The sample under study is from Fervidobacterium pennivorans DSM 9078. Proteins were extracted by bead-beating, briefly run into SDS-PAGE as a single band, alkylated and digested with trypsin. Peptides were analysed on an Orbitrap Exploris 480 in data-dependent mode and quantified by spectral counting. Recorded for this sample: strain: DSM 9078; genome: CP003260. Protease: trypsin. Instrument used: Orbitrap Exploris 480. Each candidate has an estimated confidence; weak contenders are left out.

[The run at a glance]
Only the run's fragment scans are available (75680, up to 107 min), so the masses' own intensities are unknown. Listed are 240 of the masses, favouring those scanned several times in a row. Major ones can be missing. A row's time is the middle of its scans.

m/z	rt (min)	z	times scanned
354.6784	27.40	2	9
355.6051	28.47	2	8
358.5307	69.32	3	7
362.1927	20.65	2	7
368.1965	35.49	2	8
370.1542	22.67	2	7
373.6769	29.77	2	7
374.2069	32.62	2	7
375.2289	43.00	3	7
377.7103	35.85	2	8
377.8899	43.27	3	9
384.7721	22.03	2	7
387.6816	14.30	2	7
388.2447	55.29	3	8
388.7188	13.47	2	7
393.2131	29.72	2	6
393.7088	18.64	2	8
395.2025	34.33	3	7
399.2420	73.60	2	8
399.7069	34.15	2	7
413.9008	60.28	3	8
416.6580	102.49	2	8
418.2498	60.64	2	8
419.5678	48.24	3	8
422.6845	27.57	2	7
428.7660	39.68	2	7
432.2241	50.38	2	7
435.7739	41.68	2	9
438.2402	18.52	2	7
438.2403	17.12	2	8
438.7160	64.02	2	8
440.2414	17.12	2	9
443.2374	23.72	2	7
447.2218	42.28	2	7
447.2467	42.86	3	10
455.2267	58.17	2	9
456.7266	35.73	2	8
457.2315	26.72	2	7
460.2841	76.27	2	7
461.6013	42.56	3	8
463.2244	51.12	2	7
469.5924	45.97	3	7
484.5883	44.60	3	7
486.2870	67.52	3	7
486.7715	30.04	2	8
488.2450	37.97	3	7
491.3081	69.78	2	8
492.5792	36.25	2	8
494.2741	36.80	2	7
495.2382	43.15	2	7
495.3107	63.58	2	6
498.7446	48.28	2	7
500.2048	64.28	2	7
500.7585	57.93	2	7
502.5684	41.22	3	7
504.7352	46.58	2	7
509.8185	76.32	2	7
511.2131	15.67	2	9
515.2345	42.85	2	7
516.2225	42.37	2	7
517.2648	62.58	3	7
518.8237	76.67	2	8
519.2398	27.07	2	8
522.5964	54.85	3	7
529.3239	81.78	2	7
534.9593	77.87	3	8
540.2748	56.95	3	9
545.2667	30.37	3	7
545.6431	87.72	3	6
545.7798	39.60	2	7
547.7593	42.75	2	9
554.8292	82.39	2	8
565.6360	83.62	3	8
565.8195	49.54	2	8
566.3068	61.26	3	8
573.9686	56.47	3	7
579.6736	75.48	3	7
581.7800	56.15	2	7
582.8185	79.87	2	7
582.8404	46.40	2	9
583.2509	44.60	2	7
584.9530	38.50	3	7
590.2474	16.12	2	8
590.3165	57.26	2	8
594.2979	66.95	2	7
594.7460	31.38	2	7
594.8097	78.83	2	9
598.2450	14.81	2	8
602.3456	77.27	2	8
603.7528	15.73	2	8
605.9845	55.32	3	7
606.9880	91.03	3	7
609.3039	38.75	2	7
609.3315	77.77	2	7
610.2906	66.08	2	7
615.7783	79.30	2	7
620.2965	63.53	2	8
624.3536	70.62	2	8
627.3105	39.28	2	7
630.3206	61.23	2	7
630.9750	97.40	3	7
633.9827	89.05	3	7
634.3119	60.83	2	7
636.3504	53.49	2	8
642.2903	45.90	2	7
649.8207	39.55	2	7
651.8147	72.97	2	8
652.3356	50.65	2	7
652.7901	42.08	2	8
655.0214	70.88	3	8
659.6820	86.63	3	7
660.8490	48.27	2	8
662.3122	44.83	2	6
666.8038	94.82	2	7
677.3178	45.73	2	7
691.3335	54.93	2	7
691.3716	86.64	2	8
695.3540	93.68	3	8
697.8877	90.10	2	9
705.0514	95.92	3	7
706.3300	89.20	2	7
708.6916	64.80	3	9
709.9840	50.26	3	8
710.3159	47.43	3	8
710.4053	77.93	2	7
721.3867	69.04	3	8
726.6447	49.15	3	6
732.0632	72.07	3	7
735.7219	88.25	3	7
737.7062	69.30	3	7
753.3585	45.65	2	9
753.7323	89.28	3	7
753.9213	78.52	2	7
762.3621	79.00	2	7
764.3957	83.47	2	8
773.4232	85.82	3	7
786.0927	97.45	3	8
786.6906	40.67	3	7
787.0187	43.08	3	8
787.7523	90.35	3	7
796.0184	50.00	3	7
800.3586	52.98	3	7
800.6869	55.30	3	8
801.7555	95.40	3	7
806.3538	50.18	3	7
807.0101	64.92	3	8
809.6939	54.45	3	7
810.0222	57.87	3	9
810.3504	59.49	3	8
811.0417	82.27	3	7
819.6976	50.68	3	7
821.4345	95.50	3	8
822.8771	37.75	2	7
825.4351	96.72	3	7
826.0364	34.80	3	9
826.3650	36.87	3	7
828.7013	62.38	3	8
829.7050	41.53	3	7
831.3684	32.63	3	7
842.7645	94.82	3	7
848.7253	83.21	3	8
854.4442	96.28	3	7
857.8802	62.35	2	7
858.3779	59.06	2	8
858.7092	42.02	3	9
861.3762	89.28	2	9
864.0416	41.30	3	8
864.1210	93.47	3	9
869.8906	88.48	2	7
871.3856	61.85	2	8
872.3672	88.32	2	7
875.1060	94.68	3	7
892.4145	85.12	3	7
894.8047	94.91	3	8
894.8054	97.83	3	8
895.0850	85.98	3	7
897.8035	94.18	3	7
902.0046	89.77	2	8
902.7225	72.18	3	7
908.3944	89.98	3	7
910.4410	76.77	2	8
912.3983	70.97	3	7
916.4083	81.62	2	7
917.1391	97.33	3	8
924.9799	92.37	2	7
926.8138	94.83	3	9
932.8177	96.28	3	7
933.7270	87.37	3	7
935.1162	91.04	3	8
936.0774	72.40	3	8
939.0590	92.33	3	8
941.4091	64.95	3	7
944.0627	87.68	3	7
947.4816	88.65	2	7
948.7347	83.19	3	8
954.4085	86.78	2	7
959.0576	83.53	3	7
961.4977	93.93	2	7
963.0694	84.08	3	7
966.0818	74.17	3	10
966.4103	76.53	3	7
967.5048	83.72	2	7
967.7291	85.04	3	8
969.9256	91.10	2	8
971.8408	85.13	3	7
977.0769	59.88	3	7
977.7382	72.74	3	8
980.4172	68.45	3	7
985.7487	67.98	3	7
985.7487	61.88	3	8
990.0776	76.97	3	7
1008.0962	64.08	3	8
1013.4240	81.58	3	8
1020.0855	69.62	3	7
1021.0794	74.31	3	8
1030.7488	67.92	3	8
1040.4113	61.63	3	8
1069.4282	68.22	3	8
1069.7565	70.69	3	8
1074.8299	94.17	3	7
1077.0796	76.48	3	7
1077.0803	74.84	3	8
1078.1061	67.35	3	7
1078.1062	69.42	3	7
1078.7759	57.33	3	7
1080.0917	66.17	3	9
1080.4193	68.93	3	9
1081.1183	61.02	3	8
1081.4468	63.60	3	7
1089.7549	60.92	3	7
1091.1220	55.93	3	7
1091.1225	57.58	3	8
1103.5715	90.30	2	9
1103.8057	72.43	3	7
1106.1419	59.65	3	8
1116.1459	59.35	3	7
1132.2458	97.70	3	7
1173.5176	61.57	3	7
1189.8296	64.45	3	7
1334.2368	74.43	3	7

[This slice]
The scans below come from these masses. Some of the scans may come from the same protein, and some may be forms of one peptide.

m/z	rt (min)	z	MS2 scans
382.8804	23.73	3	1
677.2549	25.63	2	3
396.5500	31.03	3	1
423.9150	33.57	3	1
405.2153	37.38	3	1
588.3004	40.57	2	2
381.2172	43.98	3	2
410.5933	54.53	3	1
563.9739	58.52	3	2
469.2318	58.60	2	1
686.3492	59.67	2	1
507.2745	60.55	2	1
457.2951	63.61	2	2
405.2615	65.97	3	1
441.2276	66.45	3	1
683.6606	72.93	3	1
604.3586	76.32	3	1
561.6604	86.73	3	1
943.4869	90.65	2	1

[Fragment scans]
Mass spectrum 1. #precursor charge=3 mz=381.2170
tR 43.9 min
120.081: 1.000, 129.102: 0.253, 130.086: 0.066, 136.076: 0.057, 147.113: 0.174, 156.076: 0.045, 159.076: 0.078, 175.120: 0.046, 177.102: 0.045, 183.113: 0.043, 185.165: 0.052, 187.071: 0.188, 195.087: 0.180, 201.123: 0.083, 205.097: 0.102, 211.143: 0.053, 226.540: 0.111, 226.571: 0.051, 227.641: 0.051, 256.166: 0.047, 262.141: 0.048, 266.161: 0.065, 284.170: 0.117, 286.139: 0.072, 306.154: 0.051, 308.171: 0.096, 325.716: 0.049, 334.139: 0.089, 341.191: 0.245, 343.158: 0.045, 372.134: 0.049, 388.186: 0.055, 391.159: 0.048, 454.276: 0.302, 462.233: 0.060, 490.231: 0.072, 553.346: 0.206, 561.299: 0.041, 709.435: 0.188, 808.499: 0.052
Best candidate: FGEVGVVIGHK (99%)
Protein: Bifunctional protein GlmU (glmU, H9UBV2)
Annotated peaks:
F immonium 120.081
y1-H2O 129.102
y1-NH3 130.086
y1 147.113
internal GE-CO 159.076
a2 177.102
internal GE 187.071
internal GH 195.087
b2 205.097
y4 2+ 227.641
internal VGV 256.166
y2-H2O 266.161
y2 284.170
internal GEV 286.139
internal IGH 308.171
b3 334.139
y3 341.191
internal GEVG 343.158
y4 454.276
a5 462.233
b5 490.231
y5 553.346
y7 709.435
y8 808.499

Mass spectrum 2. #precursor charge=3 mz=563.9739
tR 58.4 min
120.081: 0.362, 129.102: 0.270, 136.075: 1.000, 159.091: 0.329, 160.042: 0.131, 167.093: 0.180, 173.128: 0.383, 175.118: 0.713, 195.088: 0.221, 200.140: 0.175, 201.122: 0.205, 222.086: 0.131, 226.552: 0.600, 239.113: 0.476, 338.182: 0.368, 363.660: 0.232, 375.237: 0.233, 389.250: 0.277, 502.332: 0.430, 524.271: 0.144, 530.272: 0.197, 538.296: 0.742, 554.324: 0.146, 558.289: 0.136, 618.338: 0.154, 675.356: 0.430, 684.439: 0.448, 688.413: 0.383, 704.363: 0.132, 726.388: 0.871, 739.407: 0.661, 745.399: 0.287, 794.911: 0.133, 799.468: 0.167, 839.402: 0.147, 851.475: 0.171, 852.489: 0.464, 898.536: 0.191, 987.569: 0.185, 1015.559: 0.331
Best candidate: TVLRPGDIYHYVTR (99%)
Protein: Aldose 1-epimerase (Ferpe_1907, H9UEL3)
Annotated peaks:
Y immonium 136.075
a2 173.128
y1 175.118
b2 201.122
y5 2+ 338.182
y3 375.237
y4 538.296
y5 675.356
b7 739.407
y12 2+ 745.399
b8 852.489
b9 1015.559
Probable co-eluting peptide: THTDRDIYWITIR, 3+, precursor 563.96. Ions: b2 239.113, y3 389.250, y4 502.332, y5 688.413, b7 839.402, y6 851.475

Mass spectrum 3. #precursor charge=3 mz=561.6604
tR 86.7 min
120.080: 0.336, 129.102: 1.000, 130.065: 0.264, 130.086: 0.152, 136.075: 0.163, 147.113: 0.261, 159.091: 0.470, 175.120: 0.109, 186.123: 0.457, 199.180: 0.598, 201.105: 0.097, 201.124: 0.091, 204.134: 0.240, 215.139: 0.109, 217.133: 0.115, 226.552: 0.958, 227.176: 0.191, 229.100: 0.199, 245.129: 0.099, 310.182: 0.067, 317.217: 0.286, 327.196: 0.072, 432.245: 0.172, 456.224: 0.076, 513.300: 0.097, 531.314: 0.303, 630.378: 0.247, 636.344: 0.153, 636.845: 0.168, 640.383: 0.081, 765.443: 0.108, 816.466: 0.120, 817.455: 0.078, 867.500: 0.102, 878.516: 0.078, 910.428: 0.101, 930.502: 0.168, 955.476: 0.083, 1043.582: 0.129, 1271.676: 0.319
Best candidate: ILGKPMINWVVDLGK (99%)
Protein: Bifunctional protein GlmU (glmU, H9UBV2)
Annotated peaks:
y1-H2O 129.102
y1-NH3 130.086
y1 147.113
W immonium 159.091
y2-H2O 186.123
a2 199.180
internal PM-CO 201.105
y2 204.134
b2 227.176
internal PM 229.100
internal MI 245.129
y3 317.217
y4 432.245
internal PMIN 456.224
y5-H2O 513.300
y5 531.314
y6 630.378
y11 2+ 636.344
y11 2+ isotope 636.845
b6 640.383
y7 816.466
b8 867.500
y8 930.502
y9 1043.582
y11 1271.676

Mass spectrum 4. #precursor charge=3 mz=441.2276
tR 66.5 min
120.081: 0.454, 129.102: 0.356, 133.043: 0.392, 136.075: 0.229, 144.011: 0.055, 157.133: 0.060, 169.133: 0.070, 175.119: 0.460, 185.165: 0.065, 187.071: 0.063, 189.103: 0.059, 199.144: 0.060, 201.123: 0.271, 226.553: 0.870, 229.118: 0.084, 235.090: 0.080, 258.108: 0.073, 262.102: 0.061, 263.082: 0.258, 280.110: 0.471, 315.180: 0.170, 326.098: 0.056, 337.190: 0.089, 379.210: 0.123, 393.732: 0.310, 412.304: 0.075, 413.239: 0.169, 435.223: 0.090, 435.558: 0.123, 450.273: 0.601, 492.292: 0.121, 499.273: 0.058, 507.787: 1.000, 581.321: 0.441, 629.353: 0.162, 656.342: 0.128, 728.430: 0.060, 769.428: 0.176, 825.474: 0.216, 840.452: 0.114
Best candidate: C[+57.0215]FDILNRLDR (99%)
Protein: Malic enzyme (Ferpe_0524, H9UAW9)
Annotated peaks:
F immonium 120.081
a1 133.043
y1 175.119
internal DI-CO 201.123
internal DI 229.118
a2 280.110
y5 2+ 337.190
y6 2+ 393.732
prec-H2O 3+ 435.223
prec-H2O 3+ isotope 435.558
y7 2+ 450.273
y8-NH3 2+ 499.273
y8 2+ 507.787
y9 2+ 581.321
y5-NH3 656.342
y6-NH3 769.428

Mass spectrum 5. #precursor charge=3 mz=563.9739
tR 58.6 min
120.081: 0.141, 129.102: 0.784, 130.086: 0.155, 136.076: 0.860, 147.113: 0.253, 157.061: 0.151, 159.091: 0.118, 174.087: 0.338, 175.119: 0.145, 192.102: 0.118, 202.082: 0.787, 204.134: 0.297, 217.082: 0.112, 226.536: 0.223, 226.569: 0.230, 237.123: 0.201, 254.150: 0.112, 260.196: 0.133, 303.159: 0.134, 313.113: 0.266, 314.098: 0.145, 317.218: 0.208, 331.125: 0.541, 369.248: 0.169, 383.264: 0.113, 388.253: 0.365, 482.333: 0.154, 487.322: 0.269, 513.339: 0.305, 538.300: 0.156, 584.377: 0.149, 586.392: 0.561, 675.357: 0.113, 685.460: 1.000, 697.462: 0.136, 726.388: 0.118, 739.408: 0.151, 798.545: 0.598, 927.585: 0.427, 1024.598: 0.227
The same precursor as scan 2 and at about the same time. Shared peaks include scan 2's b7, y1, y4 and y5.
Best candidate: TVLRPGDIYHYVTR (90%)
Protein: Aldose 1-epimerase (Ferpe_1907, H9UEL3)
Annotated peaks:
Y immonium 136.076
y1 175.119
y4 538.300
y5 675.357
b7 739.408
Probable co-eluting peptide: NSEIVVVAIGK, 2+, precursor 564.83. Ions: y1 147.113, b2 202.082, y2 204.134, y3 317.218, b3 331.125, y4 388.253, y5 487.322, y6 586.392, y7 685.460, y8 798.545, y9 927.585

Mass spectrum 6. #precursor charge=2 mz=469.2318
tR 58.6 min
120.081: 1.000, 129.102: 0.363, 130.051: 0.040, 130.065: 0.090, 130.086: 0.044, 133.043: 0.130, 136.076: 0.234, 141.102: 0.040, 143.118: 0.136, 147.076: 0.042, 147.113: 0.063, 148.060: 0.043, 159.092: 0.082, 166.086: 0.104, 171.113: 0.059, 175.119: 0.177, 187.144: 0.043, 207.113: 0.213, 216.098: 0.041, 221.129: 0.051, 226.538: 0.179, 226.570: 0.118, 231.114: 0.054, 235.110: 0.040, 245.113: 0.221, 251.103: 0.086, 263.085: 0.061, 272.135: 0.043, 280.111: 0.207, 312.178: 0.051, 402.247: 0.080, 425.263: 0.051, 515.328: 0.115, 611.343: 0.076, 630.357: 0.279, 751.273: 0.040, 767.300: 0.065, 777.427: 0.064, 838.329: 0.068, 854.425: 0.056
Best candidate: C[+57.0215]FDILNR (99%)
Protein: Malic enzyme (Ferpe_0524, H9UAW9)
Annotated peaks:
F immonium 120.081
a1 133.043
y1 175.119
y2-NH3 272.135
a2 280.111
y3 402.247
y4 515.328
y5 630.357
y6 777.427

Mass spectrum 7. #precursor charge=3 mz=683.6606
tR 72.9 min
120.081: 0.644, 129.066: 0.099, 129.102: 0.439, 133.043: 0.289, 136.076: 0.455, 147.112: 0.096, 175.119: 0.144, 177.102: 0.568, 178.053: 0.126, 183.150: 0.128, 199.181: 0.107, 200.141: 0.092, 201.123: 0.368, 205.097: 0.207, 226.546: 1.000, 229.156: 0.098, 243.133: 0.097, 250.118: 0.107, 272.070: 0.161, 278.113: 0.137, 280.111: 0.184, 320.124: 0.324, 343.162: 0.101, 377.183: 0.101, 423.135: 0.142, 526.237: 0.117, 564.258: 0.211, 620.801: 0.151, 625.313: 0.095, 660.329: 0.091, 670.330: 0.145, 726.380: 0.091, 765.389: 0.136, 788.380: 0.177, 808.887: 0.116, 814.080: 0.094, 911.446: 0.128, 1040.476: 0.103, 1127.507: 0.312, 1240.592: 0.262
Best candidate: GFDINYVLSENHENIER (99%)
Protein: Aldose 1-epimerase (Ferpe_1907, H9UEL3)
Annotated peaks:
F immonium 120.081
Y immonium 136.076
y1 175.119
a2 177.102
internal LS 201.123
b2 205.097
internal IE 243.133
internal NY-CO 250.118
internal NY 278.113
b3 320.124
internal DIN 343.162
internal NYV 377.183
y9 2+ 564.258
y10 2+ 620.801
y5 660.329
y11 2+ 670.330
y13 2+ 808.887
y8 1040.476
y9 1127.507
y10 1240.592

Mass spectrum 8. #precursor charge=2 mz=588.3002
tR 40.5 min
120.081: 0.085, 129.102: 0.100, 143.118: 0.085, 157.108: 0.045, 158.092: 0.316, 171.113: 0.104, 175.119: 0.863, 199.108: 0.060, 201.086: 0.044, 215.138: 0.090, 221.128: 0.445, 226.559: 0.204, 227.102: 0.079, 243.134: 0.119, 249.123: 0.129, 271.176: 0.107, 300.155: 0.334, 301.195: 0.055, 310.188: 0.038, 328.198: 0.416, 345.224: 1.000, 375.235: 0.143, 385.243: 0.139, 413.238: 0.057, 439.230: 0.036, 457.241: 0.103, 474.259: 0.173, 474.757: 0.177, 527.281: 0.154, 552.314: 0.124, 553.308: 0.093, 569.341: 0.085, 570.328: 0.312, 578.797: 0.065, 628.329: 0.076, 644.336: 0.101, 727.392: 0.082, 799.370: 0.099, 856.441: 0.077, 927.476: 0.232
Best candidate: TFAEVTPEGPK (95%)
Protein: Aldose 1-epimerase (Ferpe_1907, H9UEL3)
Annotated peaks:
F immonium 120.081
y1-H2O 129.102
a2 221.128
b2 249.123
y5 527.281
y6 628.329
y7 727.392
y8 856.441
y9 927.476

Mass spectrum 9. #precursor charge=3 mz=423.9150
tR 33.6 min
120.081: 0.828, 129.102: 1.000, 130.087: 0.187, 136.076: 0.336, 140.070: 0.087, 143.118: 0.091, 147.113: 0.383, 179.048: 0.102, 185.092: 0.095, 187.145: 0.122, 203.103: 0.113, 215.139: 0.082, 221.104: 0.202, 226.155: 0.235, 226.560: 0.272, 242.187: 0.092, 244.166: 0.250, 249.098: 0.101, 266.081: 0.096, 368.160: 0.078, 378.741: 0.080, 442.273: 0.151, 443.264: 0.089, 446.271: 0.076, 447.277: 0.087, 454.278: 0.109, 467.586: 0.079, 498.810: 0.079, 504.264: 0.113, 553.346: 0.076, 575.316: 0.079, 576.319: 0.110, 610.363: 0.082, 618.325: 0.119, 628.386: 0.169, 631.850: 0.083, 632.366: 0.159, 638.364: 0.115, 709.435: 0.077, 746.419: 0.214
Compared with scan 1, this peptide measures about 128.09 Da heavier. Recurring here: that scan's y1, y4, y5 and y7. Shifted by that mass: that scan's b5 to 618.325 (b6 here).
Best candidate: KFGEVGVVIGHK (90%)
Protein: Bifunctional protein GlmU (glmU, H9UBV2)
Annotated peaks:
F immonium 120.081
y1-H2O 129.102
y1-NH3 130.087
y1 147.113
y4 454.278
y5 553.346
b6 618.325
y7 709.435

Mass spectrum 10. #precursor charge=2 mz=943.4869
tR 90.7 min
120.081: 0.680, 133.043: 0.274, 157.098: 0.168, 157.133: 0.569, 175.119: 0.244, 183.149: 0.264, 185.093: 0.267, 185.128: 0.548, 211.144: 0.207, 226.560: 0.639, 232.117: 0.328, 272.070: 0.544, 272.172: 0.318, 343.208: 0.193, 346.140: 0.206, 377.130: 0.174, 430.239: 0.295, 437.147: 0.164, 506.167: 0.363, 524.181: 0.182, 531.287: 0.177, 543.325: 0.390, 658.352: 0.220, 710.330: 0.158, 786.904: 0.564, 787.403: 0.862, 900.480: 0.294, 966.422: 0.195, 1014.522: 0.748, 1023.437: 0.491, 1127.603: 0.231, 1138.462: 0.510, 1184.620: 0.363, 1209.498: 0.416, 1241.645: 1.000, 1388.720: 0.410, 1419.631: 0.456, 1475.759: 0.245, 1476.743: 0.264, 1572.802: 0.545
Best candidate: ALEPSFGGINLEDISAPR (99%)
Protein: Malic enzyme (Ferpe_0524, H9UAW9)
Annotated peaks:
F immonium 120.081
internal PS-CO 157.098
a2 157.133
y1 175.119
internal PS 185.093
b2 185.128
y2 272.172
y3 343.208
y4 430.239
y5 543.325
y6 658.352
y15 2+ 786.904
y7 787.403
y8 900.480
y9 1014.522
y10 1127.603
y11 1184.620
y12 1241.645
y13 1388.720
y14 1475.759
y15 1572.802

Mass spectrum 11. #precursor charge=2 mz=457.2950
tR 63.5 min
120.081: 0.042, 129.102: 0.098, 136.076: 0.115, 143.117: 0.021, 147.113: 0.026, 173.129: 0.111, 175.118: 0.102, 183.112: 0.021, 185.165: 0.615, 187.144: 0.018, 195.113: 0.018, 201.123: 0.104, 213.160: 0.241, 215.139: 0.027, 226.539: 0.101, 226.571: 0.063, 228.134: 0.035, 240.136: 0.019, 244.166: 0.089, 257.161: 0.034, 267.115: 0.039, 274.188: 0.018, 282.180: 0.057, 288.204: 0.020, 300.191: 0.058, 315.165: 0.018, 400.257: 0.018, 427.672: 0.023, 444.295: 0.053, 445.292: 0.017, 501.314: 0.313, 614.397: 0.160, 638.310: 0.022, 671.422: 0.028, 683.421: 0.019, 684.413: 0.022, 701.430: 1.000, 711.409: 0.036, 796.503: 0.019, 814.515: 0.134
Best candidate: VLSLGGIVR (99%)
Protein: Aldose 1-epimerase (Ferpe_1907, H9UEL3)
Annotated peaks:
internal LS-CO 173.129
y1 175.118
internal LS-H2O 183.112
a2 185.165
internal LS 201.123
b2 213.160
internal LGG 228.134
y2-NH3 257.161
y2 274.188
b3-H2O 282.180
b3 300.191
internal SLGG 315.165
y4 444.295
y5 501.314
y6 614.397
y7-H2O 683.421
y7 701.430
y8-H2O 796.503
y8 814.515

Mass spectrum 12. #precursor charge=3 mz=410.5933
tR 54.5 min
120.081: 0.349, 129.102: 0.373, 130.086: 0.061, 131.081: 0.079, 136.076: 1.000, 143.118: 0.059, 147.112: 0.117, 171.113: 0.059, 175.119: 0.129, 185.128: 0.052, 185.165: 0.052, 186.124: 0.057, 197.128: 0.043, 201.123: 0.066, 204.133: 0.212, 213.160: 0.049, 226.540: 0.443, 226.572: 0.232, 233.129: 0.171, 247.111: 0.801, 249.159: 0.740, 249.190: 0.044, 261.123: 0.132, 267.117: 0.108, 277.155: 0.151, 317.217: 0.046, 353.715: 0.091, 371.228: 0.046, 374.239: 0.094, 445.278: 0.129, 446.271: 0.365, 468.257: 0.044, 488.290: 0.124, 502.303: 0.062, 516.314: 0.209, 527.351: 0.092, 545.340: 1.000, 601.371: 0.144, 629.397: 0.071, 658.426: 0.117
Best candidate: M[+15.9949]KVLILAAGLGK (90%)
Protein: Bifunctional protein GlmU (glmU, H9UBV2)
Annotated peaks:
y1-H2O 129.102
y1-NH3 130.086
y1 147.112
y2-H2O 186.124
y2 204.133
y3 317.217
y4 374.239
y5 445.278
b4 488.290
y6 516.314
b5 601.371
y7 629.397

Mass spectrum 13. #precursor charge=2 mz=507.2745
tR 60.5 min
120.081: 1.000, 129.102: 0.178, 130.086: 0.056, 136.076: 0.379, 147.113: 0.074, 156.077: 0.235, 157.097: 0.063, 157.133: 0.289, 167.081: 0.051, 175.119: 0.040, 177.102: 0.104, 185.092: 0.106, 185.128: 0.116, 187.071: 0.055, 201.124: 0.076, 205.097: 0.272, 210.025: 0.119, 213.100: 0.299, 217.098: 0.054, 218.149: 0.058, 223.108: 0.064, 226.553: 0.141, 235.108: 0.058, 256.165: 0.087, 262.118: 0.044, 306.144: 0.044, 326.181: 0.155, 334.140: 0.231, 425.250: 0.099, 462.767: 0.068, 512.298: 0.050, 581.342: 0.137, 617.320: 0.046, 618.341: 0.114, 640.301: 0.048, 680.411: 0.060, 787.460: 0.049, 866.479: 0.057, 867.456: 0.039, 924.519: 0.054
Compared with scan 1, this peptide measures about 128.09 Da lighter. The peaks in common include that scan's b2 and b3. Moved by the same mass: that scan's y2 to 156.077 (y1 here), y3 to 213.100 (y2 here), y4 to 326.181 (y3 here), y5 to 425.250 (y4 here), y7 to 581.342 (y6 here).
Best candidate: FGEVGVVIGH (99%)
Protein: Bifunctional protein GlmU (glmU, H9UBV2)
Annotated peaks:
F immonium 120.081
internal VG-CO 129.102
y1 156.077
internal VG 157.097
a2 177.102
internal GE 187.071
b2 205.097
y2 213.100
internal VGV 256.165
a3 306.144
y3 326.181
b3 334.140
y4 425.250
y6 581.342
y7 680.411
y9 866.479

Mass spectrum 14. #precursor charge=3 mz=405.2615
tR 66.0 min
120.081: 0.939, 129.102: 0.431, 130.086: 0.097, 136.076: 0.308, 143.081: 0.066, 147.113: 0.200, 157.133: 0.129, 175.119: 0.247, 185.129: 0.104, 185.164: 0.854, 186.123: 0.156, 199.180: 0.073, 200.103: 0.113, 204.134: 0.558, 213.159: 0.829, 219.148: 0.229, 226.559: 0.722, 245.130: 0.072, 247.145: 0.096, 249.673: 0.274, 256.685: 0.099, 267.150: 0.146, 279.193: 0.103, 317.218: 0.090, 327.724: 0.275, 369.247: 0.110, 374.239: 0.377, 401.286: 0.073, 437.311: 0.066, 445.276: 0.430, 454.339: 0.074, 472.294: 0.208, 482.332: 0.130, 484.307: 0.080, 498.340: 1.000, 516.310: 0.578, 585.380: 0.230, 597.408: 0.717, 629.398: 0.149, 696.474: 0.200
Against scan 12, this peptide measures about 16.00 Da lighter. The peaks in common include scan 12's y1, y2, y3, y4, y5, y6 and y7. Shifted by that mass: that scan's b4 to 472.294, b5 to 585.380.
Best candidate: MKVLILAAGLGK (99%)
Protein: Bifunctional protein GlmU (glmU, H9UBV2)
Annotated peaks:
y1-H2O 129.102
y1-NH3 130.086
y1 147.113
y2-H2O 186.123
internal AAG 200.103
y2 204.134
y3 317.218
internal ILAA 369.247
y4 374.239
y5 445.276
internal KVLI 454.339
b4 472.294
y6 516.310
b5 585.380
y7 629.398

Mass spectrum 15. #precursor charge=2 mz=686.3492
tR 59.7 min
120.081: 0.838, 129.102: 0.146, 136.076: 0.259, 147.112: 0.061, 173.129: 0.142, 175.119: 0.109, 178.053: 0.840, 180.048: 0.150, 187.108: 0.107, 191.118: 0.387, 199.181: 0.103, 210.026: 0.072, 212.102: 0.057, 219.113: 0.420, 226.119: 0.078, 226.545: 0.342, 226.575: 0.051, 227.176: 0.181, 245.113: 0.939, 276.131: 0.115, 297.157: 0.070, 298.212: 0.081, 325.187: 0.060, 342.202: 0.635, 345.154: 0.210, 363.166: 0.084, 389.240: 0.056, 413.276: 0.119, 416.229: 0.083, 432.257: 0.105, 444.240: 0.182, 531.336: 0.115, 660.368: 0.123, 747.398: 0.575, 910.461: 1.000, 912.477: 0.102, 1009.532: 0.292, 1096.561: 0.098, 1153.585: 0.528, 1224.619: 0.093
Best candidate: FAGSVYSEVTGVR (99%)
Protein: Aldose 1-epimerase (Ferpe_1907, H9UEL3)
Annotated peaks:
F immonium 120.081
Y immonium 136.076
y1 175.119
internal SV 187.108
a2 191.118
b2 219.113
b3 276.131
b4-H2O 345.154
b4 363.166
y4 432.257
y6 660.368
y7 747.398
y8 910.461
y9 1009.532
y10 1096.561
y11 1153.585
y12 1224.619

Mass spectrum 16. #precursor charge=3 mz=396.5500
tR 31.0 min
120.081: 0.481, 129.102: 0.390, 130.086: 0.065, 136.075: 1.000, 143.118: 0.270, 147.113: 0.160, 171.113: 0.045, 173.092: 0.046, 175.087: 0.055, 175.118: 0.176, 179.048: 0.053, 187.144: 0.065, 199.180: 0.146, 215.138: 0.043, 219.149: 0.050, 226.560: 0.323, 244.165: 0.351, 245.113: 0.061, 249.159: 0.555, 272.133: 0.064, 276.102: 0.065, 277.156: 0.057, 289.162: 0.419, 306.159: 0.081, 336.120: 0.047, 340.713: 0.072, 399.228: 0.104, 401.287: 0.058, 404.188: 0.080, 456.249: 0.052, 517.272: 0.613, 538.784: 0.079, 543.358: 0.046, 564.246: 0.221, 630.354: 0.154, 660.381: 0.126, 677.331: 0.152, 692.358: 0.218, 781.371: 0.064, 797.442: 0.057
Best candidate: IYNHC[+57.0215]VLIR (99%)
Protein: Aldose 1-epimerase (Ferpe_1907, H9UEL3)
Annotated peaks:
Y immonium 136.075
y1 175.118
a2 249.159
b2 277.156
y6 2+ 399.228
y3 401.287
y7 2+ 456.249
y5 660.381
y6 797.442

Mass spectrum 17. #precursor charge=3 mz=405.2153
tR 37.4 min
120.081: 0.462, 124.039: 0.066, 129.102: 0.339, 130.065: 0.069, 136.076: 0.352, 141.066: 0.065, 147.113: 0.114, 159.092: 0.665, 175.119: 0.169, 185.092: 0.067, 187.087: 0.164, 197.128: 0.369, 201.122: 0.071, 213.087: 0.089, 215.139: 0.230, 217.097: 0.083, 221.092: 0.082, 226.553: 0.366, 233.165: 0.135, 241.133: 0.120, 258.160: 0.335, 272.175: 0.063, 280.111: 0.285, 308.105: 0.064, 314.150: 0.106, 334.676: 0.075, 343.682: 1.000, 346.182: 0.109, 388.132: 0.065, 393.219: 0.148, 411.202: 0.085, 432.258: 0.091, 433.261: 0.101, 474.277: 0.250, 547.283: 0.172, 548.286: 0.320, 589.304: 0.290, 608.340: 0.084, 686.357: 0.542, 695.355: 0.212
Best candidate: ELWVPDKNGR (99%)
Protein: Aldose 1-epimerase (Ferpe_1907, H9UEL3)
Annotated peaks:
W immonium 159.092
y1 175.119
internal PD-CO 185.092
internal VP 197.128
internal PD 213.087
a2 215.139
y6-H2O 2+ 334.676
y6 2+ 343.682
y3 346.182
y7 2+ 393.219
b3-H2O 411.202
y4 474.277
y5 589.304
y6 686.357

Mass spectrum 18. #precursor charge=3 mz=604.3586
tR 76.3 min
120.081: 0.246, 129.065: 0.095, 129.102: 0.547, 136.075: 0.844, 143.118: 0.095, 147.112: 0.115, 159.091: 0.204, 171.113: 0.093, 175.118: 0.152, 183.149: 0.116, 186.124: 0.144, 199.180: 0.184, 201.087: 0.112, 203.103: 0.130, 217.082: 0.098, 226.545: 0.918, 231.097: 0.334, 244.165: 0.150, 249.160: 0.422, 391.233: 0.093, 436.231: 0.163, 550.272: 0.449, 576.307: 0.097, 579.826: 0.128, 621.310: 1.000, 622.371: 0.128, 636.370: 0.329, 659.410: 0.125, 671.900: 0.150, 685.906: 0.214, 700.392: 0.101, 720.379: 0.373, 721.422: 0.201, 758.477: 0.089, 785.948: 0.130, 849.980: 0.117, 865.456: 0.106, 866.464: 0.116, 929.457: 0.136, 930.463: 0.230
Relative to scan 3, this peptide measures about 128.09 Da heavier. Recurring here: scan 3's y1. Shifted by that mass, divided by the ion's charge: scan 3's y5 to 659.410 (y6 here), y6 to 758.477 (y7 here), y11 2+ to 700.392 (y12 2+ here).
Best candidate: ILGKPMINWVVDLGKK (90%)
Protein: Bifunctional protein GlmU (glmU, H9UBV2)
Annotated peaks:
y1-H2O 129.102
y1 147.112
W immonium 159.091
a2 199.180
b6-H2O 622.371
y6 659.410
y12 2+ 700.392
y7 758.477

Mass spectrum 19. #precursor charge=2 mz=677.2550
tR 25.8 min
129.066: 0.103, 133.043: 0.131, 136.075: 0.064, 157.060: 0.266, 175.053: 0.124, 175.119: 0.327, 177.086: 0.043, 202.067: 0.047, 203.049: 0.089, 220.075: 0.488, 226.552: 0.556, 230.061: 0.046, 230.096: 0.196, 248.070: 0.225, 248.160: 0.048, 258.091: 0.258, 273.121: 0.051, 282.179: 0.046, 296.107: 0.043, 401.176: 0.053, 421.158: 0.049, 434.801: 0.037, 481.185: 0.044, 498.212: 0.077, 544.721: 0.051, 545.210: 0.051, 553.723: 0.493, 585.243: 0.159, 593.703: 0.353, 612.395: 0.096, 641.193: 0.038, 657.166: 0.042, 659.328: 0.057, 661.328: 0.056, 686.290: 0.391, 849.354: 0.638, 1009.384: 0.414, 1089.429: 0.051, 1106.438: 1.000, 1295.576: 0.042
Best candidate: no reliable match

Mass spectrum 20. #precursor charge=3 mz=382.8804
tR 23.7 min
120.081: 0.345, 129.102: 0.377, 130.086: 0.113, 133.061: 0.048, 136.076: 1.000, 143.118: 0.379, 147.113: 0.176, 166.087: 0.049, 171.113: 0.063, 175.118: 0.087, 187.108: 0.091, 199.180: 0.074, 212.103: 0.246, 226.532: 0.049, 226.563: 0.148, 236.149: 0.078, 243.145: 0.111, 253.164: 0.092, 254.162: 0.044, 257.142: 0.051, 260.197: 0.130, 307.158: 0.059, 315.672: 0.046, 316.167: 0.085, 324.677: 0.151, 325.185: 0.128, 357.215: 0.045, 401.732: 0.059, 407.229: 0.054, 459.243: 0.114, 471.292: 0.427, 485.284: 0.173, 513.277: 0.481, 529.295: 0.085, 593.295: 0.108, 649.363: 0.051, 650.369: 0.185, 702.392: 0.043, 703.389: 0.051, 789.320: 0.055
Best candidate: LRNEYPNLK (99%)
Protein: Aldose 1-epimerase (Ferpe_1907, H9UEL3)
Annotated peaks:
y1-H2O 129.102
y1-NH3 130.086
Y immonium 136.076
y1 147.113
internal PN 212.103
y4 2+ 236.149
b2-NH3 253.164
b4 2+ 257.142
y2 260.197
internal PNL 325.185
y3-NH3 357.215
y4 471.292
a4 485.284
b4 513.277

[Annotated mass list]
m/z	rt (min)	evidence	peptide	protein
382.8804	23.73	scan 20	LRNEYPNLK	Aldose 1-epimerase (H9UEL3)
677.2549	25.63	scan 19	unknown	-
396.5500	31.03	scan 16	IYNHC[+57.0215]VLIR	Aldose 1-epimerase (H9UEL3)
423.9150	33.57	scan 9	KFGEVGVVIGHK	glmU
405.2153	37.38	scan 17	ELWVPDKNGR	Aldose 1-epimerase (H9UEL3)
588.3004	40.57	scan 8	TFAEVTPEGPK	Aldose 1-epimerase (H9UEL3)
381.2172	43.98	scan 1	FGEVGVVIGHK	glmU
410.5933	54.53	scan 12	M[+15.9949]KVLILAAGLGK	glmU
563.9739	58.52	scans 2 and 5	TVLRPGDIYHYVTR	Aldose 1-epimerase (H9UEL3)
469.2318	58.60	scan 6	C[+57.0215]FDILNR	Malic enzyme (H9UAW9)
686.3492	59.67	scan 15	FAGSVYSEVTGVR	Aldose 1-epimerase (H9UEL3)
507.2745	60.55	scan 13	FGEVGVVIGH	glmU
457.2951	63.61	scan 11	VLSLGGIVR	Aldose 1-epimerase (H9UEL3)
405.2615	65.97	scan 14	MKVLILAAGLGK	glmU
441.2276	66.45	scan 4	C[+57.0215]FDILNRLDR	Malic enzyme (H9UAW9)
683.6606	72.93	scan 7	GFDINYVLSENHENIER	Aldose 1-epimerase (H9UEL3)
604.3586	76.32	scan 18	ILGKPMINWVVDLGKK	glmU
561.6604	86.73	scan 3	ILGKPMINWVVDLGK	glmU
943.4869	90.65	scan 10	ALEPSFGGINLEDISAPR	Malic enzyme (H9UAW9)

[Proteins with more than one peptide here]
- Scans 1, 3, 9, 12, 13, 14 and 18: 6 peptides of Bifunctional protein GlmU (glmU, H9UBV2). These scans cover residues 1-12 and 25-51 of its 452 residues.
- Scans 2, 5, 7, 8, 11, 15, 16, 17 and 20: 8 peptides of Aldose 1-epimerase (Ferpe_1907, H9UEL3). These scans cover residues 39-57, 130-140, 202-210, 250-288 and 342-355 of its 361 residues.
- Scans 4, 6 and 10: 3 peptides of Malic enzyme (Ferpe_0524, H9UAW9). These scans cover residues 117-144 of its 373 residues.